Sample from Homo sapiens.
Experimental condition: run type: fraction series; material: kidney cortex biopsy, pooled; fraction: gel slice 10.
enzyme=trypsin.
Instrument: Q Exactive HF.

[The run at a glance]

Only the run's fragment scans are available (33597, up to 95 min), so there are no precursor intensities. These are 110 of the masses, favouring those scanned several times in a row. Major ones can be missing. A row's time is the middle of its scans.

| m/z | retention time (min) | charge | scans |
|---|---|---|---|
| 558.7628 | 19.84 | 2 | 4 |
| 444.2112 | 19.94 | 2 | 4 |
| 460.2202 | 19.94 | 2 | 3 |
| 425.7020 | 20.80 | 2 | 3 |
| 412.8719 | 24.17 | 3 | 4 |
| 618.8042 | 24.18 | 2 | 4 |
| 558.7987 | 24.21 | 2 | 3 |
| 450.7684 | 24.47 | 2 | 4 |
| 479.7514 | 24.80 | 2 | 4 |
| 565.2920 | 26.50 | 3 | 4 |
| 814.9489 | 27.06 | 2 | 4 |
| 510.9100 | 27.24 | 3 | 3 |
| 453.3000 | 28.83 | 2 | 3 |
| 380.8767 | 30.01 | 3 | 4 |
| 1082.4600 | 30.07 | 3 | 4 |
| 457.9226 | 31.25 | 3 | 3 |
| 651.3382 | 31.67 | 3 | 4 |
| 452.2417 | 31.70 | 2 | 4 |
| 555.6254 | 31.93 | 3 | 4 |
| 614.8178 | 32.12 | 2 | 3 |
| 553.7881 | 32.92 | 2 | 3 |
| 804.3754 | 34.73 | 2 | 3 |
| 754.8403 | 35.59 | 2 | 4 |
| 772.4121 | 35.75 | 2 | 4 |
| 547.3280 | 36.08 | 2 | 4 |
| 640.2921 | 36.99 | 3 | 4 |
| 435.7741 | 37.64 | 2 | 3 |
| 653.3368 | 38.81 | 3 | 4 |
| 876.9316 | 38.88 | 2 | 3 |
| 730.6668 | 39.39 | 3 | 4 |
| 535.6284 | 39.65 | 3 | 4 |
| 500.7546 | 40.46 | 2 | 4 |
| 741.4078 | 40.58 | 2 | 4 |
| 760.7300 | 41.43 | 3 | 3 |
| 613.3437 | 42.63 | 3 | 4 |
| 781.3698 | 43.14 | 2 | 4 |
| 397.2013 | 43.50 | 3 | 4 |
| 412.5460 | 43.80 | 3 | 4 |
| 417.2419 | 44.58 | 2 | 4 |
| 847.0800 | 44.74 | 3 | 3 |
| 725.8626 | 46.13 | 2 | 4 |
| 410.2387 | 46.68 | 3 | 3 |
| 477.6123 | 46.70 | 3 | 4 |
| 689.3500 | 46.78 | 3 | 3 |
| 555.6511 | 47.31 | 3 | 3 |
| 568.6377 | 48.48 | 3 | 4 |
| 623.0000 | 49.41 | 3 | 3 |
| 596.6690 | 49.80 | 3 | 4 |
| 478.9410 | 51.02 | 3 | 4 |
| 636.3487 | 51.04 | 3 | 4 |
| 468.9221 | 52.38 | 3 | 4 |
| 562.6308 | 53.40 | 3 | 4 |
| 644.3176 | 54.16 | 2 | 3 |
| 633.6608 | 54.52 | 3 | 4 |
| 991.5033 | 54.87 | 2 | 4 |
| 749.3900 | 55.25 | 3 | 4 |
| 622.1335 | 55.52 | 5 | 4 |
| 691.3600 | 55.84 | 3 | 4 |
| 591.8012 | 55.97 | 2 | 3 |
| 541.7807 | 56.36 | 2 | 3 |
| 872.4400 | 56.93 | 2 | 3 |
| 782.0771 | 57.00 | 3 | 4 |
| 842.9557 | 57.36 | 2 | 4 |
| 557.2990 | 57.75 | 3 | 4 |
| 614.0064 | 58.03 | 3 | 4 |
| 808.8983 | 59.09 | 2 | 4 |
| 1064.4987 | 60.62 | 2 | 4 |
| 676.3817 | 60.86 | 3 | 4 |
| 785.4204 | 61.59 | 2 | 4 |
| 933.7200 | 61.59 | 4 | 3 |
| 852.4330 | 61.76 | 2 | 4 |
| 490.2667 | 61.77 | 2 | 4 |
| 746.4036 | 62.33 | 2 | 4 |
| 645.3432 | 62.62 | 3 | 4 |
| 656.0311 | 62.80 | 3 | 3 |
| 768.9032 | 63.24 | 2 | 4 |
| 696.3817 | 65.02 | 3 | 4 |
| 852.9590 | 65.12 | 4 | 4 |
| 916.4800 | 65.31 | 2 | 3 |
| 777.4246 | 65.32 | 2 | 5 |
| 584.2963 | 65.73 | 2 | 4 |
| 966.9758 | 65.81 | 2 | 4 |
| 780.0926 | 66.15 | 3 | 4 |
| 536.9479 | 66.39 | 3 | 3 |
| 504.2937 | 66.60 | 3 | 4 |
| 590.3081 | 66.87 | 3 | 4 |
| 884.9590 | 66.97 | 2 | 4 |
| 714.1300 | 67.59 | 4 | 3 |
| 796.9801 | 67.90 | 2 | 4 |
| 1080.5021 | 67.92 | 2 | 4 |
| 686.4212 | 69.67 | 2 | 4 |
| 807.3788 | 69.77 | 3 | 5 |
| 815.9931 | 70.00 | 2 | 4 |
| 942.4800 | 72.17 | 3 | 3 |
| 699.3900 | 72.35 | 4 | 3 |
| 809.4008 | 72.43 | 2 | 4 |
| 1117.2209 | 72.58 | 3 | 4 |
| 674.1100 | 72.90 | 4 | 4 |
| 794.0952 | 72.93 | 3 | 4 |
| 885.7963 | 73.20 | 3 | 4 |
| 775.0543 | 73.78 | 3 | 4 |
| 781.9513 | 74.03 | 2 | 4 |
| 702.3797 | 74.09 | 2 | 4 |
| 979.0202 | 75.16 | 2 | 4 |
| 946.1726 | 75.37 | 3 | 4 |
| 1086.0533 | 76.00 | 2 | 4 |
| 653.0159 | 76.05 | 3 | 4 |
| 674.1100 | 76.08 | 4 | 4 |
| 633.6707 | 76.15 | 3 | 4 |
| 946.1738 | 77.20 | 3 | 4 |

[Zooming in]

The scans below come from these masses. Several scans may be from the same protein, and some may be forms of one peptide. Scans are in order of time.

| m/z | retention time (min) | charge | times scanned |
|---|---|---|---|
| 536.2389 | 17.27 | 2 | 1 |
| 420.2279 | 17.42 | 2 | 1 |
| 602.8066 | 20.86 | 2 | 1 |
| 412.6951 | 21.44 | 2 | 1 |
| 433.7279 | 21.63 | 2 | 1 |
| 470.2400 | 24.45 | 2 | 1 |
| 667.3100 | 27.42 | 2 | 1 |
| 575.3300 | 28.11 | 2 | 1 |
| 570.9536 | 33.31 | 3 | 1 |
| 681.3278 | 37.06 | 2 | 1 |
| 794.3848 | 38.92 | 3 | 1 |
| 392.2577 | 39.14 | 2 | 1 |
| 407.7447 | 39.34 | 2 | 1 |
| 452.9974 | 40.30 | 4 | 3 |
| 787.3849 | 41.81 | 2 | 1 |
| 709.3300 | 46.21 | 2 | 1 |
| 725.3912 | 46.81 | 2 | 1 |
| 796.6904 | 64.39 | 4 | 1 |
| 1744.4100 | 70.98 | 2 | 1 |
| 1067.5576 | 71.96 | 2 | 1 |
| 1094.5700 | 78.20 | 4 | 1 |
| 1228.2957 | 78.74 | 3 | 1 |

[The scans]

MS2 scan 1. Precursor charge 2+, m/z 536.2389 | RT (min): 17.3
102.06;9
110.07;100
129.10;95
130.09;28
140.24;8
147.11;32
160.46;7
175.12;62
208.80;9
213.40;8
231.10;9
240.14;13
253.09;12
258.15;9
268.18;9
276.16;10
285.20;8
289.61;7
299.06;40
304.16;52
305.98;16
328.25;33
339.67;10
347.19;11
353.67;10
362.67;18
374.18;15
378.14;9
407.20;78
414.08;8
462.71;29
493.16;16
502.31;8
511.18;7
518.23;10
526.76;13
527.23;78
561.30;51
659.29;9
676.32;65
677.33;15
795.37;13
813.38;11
Peaks accounted for: 175.12 (y1), 304.16 (y2), 561.30 (y4), 676.32 (y5), 813.38 (y6), 407.20 (y6 2+), 511.18 (b4), 795.37 (y6-H2O), 462.71 (y7-H2O 2+), 378.14 (b3-H2O), 493.16 (b4-H2O), 102.06 (a1), 231.10 (a2), 527.23 (p-H2O 2+), 253.09 (internal HD), 258.15 (internal KE), 110.07 (imm H)
Ranking:
1. EEHDKEER	0.98

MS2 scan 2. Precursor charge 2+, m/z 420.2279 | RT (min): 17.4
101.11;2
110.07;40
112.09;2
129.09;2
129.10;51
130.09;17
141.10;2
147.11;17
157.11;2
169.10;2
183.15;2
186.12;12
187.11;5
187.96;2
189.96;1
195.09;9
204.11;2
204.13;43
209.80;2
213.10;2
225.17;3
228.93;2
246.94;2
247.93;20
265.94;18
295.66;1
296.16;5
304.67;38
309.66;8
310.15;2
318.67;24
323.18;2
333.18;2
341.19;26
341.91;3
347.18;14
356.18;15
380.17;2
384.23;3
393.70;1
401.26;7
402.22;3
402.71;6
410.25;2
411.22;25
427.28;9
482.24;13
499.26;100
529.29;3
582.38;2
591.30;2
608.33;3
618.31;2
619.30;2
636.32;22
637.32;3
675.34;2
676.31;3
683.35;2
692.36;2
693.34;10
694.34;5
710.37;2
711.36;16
Peaks accounted for: 147.11 (y1), 204.13 (y2), 341.19 (y3), 683.35 (y6), 384.23 (b3), 499.26 (b4), 636.32 (b5), 318.67 (b5 2+), 693.34 (b6), 347.18 (b6 2+), 129.10 (y1-H2O), 130.09 (y1-NH3), 186.12 (y2-H2O), 187.11 (y2-NH3), 323.18 (y3-H2O), 482.24 (b4-NH3), 618.31 (b5-H2O), 619.30 (b5-NH3), 309.66 (b5-H2O 2+), 310.15 (b5-NH3 2+), 676.31 (b6-NH3), 608.33 (a5), 411.22 (p-H2O 2+), 195.09 (internal HG), 101.11 (imm K), 110.07 (imm H), 112.09 (imm R-NH3)
Ranking:
1. RLNDHGK	0.98

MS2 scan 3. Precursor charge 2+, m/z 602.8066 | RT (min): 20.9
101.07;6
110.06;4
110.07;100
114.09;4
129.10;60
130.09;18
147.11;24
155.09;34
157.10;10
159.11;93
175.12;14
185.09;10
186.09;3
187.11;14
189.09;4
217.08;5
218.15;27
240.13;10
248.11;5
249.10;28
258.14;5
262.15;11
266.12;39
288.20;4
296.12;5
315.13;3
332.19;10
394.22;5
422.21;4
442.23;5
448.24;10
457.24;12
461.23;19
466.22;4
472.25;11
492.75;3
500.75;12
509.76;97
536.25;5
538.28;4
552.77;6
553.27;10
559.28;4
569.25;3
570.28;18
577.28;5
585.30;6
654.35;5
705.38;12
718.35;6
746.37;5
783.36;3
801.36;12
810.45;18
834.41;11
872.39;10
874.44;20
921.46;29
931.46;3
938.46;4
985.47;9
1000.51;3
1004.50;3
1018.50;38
Peaks accounted for: 147.11 (y1), 218.15 (y2), 448.24 (y4), 577.28 (y5), 705.38 (y6), 834.41 (y7), 921.46 (y8), 461.23 (y8 2+), 1018.50 (y9), 509.76 (y9 2+), 559.28 (y10 2+), 187.11 (b2), 129.10 (y1-H2O), 130.09 (y1-NH3), 1000.51 (y9-H2O), 500.75 (y9-H2O 2+), 159.11 (a2), 157.10 (internal PS-CO), 185.09 (internal PS), 189.09 (internal SE-CO), 217.08 (internal SE), 240.13 (internal EK-H2O), 258.14 (internal EK), 442.23 (internal PSEK)
Ranking:
1. SVPSEKETEAK	0.99

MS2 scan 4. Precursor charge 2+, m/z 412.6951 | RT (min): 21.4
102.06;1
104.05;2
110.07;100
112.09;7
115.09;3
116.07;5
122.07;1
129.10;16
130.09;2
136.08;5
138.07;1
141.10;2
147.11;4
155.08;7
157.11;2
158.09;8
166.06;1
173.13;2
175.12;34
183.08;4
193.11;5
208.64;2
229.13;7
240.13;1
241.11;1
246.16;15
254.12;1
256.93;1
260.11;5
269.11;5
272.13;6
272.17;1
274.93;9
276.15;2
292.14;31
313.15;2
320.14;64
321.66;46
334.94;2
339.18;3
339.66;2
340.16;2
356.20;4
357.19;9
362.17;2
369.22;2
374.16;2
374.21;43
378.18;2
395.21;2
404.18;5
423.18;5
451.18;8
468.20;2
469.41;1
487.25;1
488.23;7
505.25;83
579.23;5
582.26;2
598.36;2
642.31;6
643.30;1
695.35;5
Peaks accounted for: 175.12 (y1), 246.16 (y2), 374.21 (y3), 505.25 (y4), 642.31 (y5), 321.66 (y5 2+), 183.08 (b2), 320.14 (b3), 451.18 (b4), 579.23 (b5), 157.11 (y1-H2O), 158.09 (y1-NH3), 229.13 (y2-NH3), 487.25 (y4-H2O), 488.23 (y4-NH3), 313.15 (y5-NH3 2+), 155.08 (a2), 292.14 (a3), 423.18 (a4), 404.18 (p-NH3 2+), 241.11 (internal HM-CO), 260.11 (internal MQ), 269.11 (internal HM), 468.20 (internal AHMQ), 104.05 (imm M), 110.07 (imm H), 112.09 (imm R-NH3)
Ranking:
1. [-17.0265]-QAHMQAR	0.99

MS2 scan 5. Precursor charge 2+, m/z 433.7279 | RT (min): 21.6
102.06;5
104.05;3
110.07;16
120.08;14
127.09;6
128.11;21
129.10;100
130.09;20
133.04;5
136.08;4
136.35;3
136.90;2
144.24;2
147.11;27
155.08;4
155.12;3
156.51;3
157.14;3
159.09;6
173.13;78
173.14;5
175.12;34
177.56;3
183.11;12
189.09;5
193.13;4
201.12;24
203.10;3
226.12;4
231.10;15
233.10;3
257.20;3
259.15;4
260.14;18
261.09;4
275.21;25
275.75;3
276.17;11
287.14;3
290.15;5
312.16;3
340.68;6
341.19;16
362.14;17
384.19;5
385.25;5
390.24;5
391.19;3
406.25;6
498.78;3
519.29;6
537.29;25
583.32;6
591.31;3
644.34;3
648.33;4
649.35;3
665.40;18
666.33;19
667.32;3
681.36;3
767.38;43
Peaks accounted for: 147.11 (y1), 275.21 (y2), 406.25 (y3), 537.29 (y4), 666.33 (y5), 767.38 (y6), 384.19 (y6 2+), 201.12 (b2), 129.10 (y1-H2O), 130.09 (y1-NH3), 257.20 (y2-H2O), 183.11 (b2-H2O), 312.16 (b3-H2O), 173.13 (a2), 203.10 (internal TE-CO), 231.10 (internal TE), 233.10 (internal EM-CO), 260.14 (internal MK), 261.09 (internal EM), 362.14 (internal TEM), 102.06 (imm E), 104.05 (imm M)
Ranking:
1. VTEMMKK	0.99

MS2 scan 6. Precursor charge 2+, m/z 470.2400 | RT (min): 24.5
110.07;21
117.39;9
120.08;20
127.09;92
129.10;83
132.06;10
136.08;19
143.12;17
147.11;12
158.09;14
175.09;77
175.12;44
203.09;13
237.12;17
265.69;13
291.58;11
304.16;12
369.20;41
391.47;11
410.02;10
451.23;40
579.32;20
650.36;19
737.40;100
Peaks accounted for: 175.12 (y1), 304.16 (y2), 451.23 (y3), 579.32 (y4), 650.36 (y5), 737.40 (y6), 369.20 (y6 2+), 203.09 (b2), 158.09 (y1-NH3), 175.09 (a2), 120.08 (imm F)
Ranking:
1. AMSAKFER	0.99

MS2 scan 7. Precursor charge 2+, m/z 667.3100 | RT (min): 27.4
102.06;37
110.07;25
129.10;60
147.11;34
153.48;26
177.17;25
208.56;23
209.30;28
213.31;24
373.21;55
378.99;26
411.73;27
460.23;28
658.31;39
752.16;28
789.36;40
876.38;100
Peaks accounted for: 147.11 (y1), 373.21 (y3), 460.23 (y4), 789.36 (y7), 876.38 (y8), 129.10 (y1-H2O), 658.31 (p-H2O 2+), 102.06 (imm E)
Ranking:
1. QSELSAEESPEK	0.90

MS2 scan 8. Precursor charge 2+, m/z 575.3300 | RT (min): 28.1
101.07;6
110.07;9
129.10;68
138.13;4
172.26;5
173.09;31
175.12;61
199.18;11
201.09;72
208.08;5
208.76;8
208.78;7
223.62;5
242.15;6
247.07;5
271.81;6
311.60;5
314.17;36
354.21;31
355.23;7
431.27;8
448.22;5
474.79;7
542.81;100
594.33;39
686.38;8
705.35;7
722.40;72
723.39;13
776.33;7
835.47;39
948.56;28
Peaks accounted for: 175.12 (y1), 431.27 (y3), 594.33 (y4), 722.40 (y5), 835.47 (y6), 948.56 (y7), 474.79 (y7 2+), 201.09 (b2), 314.17 (b3), 173.09 (a2), 242.15 (internal IQ), 355.23 (internal LIQ), 101.07 (imm Q)
Ranking:
1. AELIQYQKR selected as M+1	0.99

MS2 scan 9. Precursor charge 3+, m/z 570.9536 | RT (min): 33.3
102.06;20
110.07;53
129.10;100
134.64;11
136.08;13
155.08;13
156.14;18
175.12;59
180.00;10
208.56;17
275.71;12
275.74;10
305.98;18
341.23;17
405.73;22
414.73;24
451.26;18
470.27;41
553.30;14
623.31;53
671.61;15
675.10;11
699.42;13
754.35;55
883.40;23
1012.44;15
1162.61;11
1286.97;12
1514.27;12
Peaks accounted for: 175.12 (y1), 451.26 (y3), 623.31 (y5), 754.35 (y6), 883.40 (y7), 1012.44 (y8), 341.23 (b3), 470.27 (b4), 699.42 (b6), 414.73 (b7 2+), 553.30 (b5-H2O), 405.73 (b7-H2O 2+), 102.06 (imm E), 136.08 (imm Y)
Ranking:
1. RAIETKEEMGDYIR	0.99

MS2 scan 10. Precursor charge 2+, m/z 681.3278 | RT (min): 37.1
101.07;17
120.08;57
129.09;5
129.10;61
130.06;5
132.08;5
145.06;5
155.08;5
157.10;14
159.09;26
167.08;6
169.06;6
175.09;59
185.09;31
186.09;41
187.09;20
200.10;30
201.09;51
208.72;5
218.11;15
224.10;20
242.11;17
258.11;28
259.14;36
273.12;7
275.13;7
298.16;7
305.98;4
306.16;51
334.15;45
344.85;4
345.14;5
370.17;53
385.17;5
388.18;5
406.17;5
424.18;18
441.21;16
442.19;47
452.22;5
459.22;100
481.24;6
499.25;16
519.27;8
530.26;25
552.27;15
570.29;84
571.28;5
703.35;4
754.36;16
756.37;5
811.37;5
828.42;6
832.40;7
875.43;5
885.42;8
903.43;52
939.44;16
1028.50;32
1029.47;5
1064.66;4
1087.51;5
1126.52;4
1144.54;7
Peaks accounted for: 218.11 (y2), 275.13 (y3), 459.22 (y5), 530.26 (y6), 1028.50 (y11), 334.15 (b2), 519.27 (b4), 703.35 (b6), 832.40 (b7), 903.43 (b8), 452.22 (b8 2+), 1087.51 (b10), 1144.54 (b11), 200.10 (y2-H2O), 201.09 (y2-NH3), 258.11 (y3-NH3), 345.14 (y4-NH3), 441.21 (y5-H2O), 442.19 (y5-NH3), 885.42 (b8-H2O), 1126.52 (b11-H2O), 306.16 (a2), 145.06 (internal SG), 155.08 (internal GP), 157.10 (internal PS-CO), 167.08 (internal PS-H2O), 185.09 (internal PS), 186.09 (internal GQ), 224.10 (internal GPS-H2O), 242.11 (internal GPS), 273.12 (internal SGQ), 370.17 (internal PSGQ), 385.17 (internal PSEA), 101.07 (imm Q), 120.08 (imm F), 159.09 (imm W)
Ranking:
1. FWKGPSEAPSGQA	0.99

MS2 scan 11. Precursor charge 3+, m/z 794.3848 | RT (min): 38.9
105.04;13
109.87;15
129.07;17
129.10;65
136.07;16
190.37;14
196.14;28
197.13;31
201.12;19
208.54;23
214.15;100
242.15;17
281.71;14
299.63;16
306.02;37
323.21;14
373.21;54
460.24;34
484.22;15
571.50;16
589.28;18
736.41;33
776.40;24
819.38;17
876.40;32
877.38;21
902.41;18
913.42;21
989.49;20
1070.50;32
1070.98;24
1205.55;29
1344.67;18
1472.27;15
Compared with scan 7, the neutral mass is about 1047.53 Da heavier. Recurring here: scan 7's y3, y4 and y8.
Peaks accounted for: 373.21 (y3), 460.24 (y4), 589.28 (y5), 876.40 (y8), 989.49 (y9), 1205.55 (y11), 1070.50 (y19 2+), 242.15 (b2), 129.10 (y1-H2O), 323.21 (b3-H2O), 902.41 (b8-H2O), 214.15 (a2), 201.12 (internal LS), 136.07 (imm Y)
Ranking:
1. QIVSEYAEKQSELSAEESPEK	0.90

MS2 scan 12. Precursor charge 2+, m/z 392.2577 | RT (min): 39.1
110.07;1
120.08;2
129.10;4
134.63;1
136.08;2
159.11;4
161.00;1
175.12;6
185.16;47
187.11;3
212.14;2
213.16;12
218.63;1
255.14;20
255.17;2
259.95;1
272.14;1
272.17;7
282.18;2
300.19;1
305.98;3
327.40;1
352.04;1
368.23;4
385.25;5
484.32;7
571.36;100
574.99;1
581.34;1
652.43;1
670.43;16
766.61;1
Peaks accounted for: 175.12 (y1), 272.17 (y2), 385.25 (y3), 484.32 (y4), 571.36 (y5), 670.43 (y6), 213.16 (b2), 300.19 (b3), 255.14 (y2-NH3), 368.23 (y3-NH3), 282.18 (b3-H2O), 185.16 (a2), 159.11 (internal VS-CO), 187.11 (internal VS)
Ranking:
1. IVSVLPR	0.99

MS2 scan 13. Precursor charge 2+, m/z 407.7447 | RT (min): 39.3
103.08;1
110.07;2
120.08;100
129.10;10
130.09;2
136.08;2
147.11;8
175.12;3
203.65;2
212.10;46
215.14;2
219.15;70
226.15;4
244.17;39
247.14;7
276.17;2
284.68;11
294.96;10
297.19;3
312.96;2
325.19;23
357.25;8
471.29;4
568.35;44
Peaks accounted for: 147.11 (y1), 244.17 (y2), 357.25 (y3), 471.29 (y4), 568.35 (y5), 284.68 (y5 2+), 247.14 (b2), 129.10 (y1-H2O), 130.09 (y1-NH3), 226.15 (y2-H2O), 219.15 (a2), 212.10 (internal PN), 325.19 (internal PNL), 120.08 (imm F)
Ranking:
1. FVPNLPK	0.99

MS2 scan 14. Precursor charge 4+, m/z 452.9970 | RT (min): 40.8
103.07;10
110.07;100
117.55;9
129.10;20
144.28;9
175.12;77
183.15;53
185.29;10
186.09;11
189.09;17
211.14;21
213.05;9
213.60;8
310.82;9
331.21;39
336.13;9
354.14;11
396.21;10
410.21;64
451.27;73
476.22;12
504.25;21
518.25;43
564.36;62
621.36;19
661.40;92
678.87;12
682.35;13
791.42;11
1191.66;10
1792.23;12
Peaks accounted for: 175.12 (y1), 451.27 (y3), 564.36 (y4), 661.40 (y5), 331.21 (y5 2+), 354.14 (b3), 682.35 (b6), 518.25 (b9 2+), 336.13 (b3-H2O), 189.09 (a2), 183.15 (internal IP-CO), 211.14 (internal IP), 110.07 (imm H)
Ranking:
1. SEHKLSTDHIPILYR	0.99

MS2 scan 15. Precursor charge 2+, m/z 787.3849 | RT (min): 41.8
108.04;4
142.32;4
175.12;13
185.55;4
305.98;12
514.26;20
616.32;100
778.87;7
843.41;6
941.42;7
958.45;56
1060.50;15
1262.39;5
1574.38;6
Peaks accounted for: 175.12 (y1), 616.32 (y5), 1060.50 (y9), 514.26 (b4), 843.41 (b7), 958.45 (b8), 941.42 (b8-NH3), 778.87 (p-NH3 2+)
Ranking:
1. RLEDISEDPSWAR	0.90

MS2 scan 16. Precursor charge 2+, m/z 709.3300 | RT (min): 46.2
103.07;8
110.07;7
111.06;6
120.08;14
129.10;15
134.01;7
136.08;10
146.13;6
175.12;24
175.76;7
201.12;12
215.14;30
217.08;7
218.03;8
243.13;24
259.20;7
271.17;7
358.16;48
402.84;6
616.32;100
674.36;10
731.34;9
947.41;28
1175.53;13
Against scan 15, the neutral mass is about 156.11 Da lighter. The peaks in common include scan 15's y1 and y5. Moved by the same mass: that scan's b4 to 358.16 (b3 here).
Peaks accounted for: 175.12 (y1), 616.32 (y5), 731.34 (y6), 947.41 (y8), 1175.53 (y10), 243.13 (b2), 358.16 (b3), 215.14 (a2), 201.12 (internal IS), 217.08 (internal SE)
Ranking:
1. LEDISEDPSWAR	0.90

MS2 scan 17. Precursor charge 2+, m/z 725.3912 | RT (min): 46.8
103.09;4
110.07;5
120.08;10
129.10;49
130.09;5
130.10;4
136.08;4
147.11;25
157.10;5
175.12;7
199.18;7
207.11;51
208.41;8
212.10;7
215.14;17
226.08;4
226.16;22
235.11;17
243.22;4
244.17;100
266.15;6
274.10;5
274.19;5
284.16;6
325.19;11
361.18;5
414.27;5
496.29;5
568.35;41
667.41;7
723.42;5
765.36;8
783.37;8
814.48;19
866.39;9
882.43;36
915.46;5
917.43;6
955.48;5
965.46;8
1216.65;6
Relative to scan 13, this peptide measures about 635.29 Da heavier. The peaks in common include that scan's y1, y2 and y5. Moved by the same mass: that scan's b2 to 882.43 (b8 here).
Peaks accounted for: 147.11 (y1), 244.17 (y2), 568.35 (y5), 667.41 (y6), 814.48 (y7), 235.11 (b2), 783.37 (b7), 882.43 (b8), 129.10 (y1-H2O), 130.09 (y1-NH3), 226.16 (y2-H2O), 765.36 (b7-H2O), 207.11 (a2), 212.10 (internal PN), 274.10 (internal GDT), 325.19 (internal PNL), 120.08 (imm F)
Ranking:
1. SFGDTKFVPNLPK	0.99

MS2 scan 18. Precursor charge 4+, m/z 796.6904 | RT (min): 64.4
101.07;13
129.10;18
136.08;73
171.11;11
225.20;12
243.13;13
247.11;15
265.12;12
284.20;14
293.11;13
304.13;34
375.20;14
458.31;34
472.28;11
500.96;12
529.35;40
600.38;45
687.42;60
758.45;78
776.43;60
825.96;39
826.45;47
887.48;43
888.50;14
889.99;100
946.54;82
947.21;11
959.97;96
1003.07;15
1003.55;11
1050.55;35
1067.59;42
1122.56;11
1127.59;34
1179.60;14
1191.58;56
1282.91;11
Peaks accounted for: 458.31 (y4), 529.35 (y5), 600.38 (y6), 687.42 (y7), 758.45 (y8), 887.48 (y9), 1050.55 (y10), 1179.60 (y11), 776.43 (b14 2+), 825.96 (b15 2+), 889.99 (b16 2+), 946.54 (b17 2+), 1003.07 (b18 2+), 1067.59 (b19 2+), 171.11 (internal GL), 243.13 (internal LE), 265.12 (internal EY-CO), 284.20 (internal GLI), 293.11 (internal EY), 101.07 (imm Q), 136.08 (imm Y), 826.45 (b15 2+ isotope)
Ranking:
1. KLIVQPNTRLEGSDVQLLEYEASAAGLIR	0.90

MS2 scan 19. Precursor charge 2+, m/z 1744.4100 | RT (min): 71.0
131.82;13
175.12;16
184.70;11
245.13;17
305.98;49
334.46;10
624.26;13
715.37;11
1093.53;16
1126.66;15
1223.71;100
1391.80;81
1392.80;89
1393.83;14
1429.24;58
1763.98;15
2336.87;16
Peaks accounted for: 175.12 (y1), 1126.66 (y10), 1223.71 (y11), 1391.80 (y13), 1763.98 (y16), 1429.24 (y29 2+), 245.13 (a3), 1392.80 (y13 isotope)
Ranking:
1. ASNPFLPGGGPATGPSVTN[+0.9840]PFQPAPPATLTLNQLR selected as M+1	0.50
2. ASNPFLPGGGPATGPSVTNPFQPAPPATLTLNQLR selected as M+2	0.05
Either deamidation, or the instrument picked a heavier isotope.

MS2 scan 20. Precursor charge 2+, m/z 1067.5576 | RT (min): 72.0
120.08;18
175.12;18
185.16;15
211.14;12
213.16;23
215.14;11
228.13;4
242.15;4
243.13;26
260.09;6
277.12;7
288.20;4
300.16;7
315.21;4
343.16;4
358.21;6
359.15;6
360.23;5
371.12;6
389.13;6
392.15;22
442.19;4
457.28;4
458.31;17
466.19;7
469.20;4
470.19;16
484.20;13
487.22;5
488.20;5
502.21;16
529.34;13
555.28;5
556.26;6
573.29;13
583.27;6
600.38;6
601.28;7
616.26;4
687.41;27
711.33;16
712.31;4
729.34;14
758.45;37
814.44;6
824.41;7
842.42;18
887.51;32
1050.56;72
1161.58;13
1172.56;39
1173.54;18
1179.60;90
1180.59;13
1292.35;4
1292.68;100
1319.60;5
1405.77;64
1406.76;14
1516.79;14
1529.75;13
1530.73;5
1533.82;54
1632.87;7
Compared with scan 18, the neutral mass is about 1049.63 Da lighter. Shared peaks include that scan's y4, y5, y6, y7, y8, y10 and y11.
Peaks accounted for: 175.12 (y1), 288.20 (y2), 458.31 (y4), 529.34 (y5), 600.38 (y6), 687.41 (y7), 758.45 (y8), 887.51 (y9), 1050.56 (y10), 1179.60 (y11), 1292.68 (y12), 1405.77 (y13), 1533.82 (y14), 243.13 (b2), 300.16 (b3), 502.21 (b5), 601.28 (b6), 729.34 (b7), 842.42 (b8), 1161.58 (y11-H2O), 1516.79 (y14-NH3), 484.20 (b5-H2O), 583.27 (b6-H2O), 711.33 (b7-H2O), 712.31 (b7-NH3), 824.41 (b8-H2O), 215.14 (a2), 573.29 (a6), 814.44 (a8), 228.13 (internal VQ), 242.15 (internal QL), 260.09 (internal GSD), 343.16 (internal DVQ), 359.15 (internal GSDV), 389.13 (internal EGSD)
Ranking:
1. LEGSDVQLLEYEASAAGLIR	0.99

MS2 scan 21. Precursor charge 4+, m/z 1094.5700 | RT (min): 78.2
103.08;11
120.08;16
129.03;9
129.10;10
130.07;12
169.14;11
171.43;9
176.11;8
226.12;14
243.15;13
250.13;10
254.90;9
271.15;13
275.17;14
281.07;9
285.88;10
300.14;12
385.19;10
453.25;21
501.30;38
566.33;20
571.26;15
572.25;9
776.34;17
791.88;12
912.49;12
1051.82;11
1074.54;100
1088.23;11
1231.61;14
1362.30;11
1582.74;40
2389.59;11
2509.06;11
Peaks accounted for: 176.11 (y3 2+), 1582.74 (y13), 791.88 (y13 2+), 1074.54 (y19 2+), 1231.61 (y23 2+), 129.10 (y1-H2O), 226.12 (b2-H2O), 453.25 (internal PAGIN), 566.33 (internal PAGINI), 120.08 (imm F)
Ranking:
1. DKFLTPDFTSLDVLTFAGSGIPAGINIPNYDDLRQTEGFK selected as M+2	0.60

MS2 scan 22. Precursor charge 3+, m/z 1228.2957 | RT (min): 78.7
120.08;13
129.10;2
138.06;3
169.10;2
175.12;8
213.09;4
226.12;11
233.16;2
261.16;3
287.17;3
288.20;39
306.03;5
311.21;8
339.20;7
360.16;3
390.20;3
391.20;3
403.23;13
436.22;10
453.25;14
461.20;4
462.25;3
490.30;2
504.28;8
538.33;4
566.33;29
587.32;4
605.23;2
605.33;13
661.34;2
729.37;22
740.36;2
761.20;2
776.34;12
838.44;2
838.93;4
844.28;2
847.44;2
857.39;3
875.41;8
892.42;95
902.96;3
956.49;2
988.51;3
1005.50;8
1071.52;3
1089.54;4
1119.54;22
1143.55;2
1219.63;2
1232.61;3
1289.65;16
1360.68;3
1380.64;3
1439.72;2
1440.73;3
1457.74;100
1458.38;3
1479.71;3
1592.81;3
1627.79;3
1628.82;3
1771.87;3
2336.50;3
Peaks accounted for: 175.12 (y1), 288.20 (y2), 403.23 (y3), 892.42 (y7), 1005.50 (y8), 1119.54 (y9), 1232.61 (y10), 1289.65 (y11), 1360.68 (y12), 1457.74 (y13), 729.37 (y13 2+), 1771.87 (y17), 391.20 (b3), 504.28 (b4), 605.33 (b5), 1380.64 (b12), 1479.71 (b13), 740.36 (b13 2+), 1592.81 (b14), 847.44 (b15 2+), 956.49 (b17 2+), 1439.72 (y13-H2O), 1440.73 (y13-NH3), 226.12 (b2-H2O), 587.32 (b5-H2O), 838.44 (b15-H2O 2+), 838.93 (b15-NH3 2+), 169.10 (internal PA), 213.09 (internal PD), 233.16 (internal FL-CO), 261.16 (internal FL), 339.20 (internal GIPA), 360.16 (internal PDF), 453.25 (internal PAGIN), 461.20 (internal TPDF), 490.30 (internal KFLT), 566.33 (internal PAGINI), 120.08 (imm F)
Ranking:
1. DKFLTPDFTSLDVLTFAGSGIPAGINIPNYDDLR	0.99

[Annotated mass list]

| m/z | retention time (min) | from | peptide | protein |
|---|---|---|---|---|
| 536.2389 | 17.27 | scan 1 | EEHDKEER | EPN1 |
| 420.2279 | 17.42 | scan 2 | RLNDHGK | EPN1 (or a close relative) |
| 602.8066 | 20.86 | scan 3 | SVPSEKETEAK | SLC22A13 |
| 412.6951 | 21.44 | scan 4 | [-17.0265]-QAHMQAR | DPP3 |
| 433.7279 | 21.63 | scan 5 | VTEMMKK | ENTPD1 |
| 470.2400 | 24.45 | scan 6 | AMSAKFER | DPP3 |
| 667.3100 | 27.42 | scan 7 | QSELSAEESPEK | CCDC93 |
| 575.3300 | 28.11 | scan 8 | AELIQYQKR selected as M+1 | CCDC93 |
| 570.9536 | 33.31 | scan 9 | RAIETKEEMGDYIR | CCDC93 |
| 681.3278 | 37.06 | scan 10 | FWKGPSEAPSGQA | DPP3 |
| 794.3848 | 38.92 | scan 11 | QIVSEYAEKQSELSAEESPEK | CCDC93 |
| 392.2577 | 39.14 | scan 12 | IVSVLPR | CCDC93 |
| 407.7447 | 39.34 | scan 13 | FVPNLPK | DPP3 |
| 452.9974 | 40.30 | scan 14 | SEHKLSTDHIPILYR | GFPT1 |
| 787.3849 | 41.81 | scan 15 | RLEDISEDPSWAR | SLC5A2 |
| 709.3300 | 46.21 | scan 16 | LEDISEDPSWAR | SLC5A2 |
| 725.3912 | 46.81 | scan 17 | SFGDTKFVPNLPK | DPP3 |
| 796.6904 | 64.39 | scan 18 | KLIVQPNTRLEGSDVQLLEYEASAAGLIR | DPP3 |
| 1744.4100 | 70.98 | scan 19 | ASNPFLPGGGPATGPSVTN[+0.9840]PFQPAPPATLTLNQLR selected as M+1 (only a guess) | EPN1, if the peptide is right |
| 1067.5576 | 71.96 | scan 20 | LEGSDVQLLEYEASAAGLIR | DPP3 |
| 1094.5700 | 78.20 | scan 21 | DKFLTPDFTSLDVLTFAGSGIPAGINIPNYDDLRQTEGFK selected as M+2 (uncertain) | DPP3, if the peptide is right |
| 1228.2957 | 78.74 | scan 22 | DKFLTPDFTSLDVLTFAGSGIPAGINIPNYDDLR | DPP3 |

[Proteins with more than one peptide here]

- Scans 1 and 2: 2 peptides of Epsin-1 (EPN1, Q9Y6I3). These scans cover residues 63-69 and 222-229 of its 576 residues. 1 of the peptides could also come from a close relative. Scan 19 may belong here too.
- Scans 4, 6, 10, 13, 17, 18, 20 and 22: 8 peptides of Dipeptidyl peptidase 3 (DPP3, Q9NY33). These scans cover residues 108-120, 338-345, 366-399, 566-572, 670-698 and 725-737 of its 737 residues. Scan 21 may belong here too.
- Scans 7, 8, 9, 11 and 12: 5 peptides of Coiled-coil domain-containing protein 93 (CCDC93, Q567U6). These scans cover residues 90-96, 126-139, 288-308 and 492-500 of its 631 residues.
- Scans 15 and 16: 2 peptides of Sodium/glucose cotransporter 2 (SLC5A2, P31639). These scans cover residues 639-651 of its 672 residues.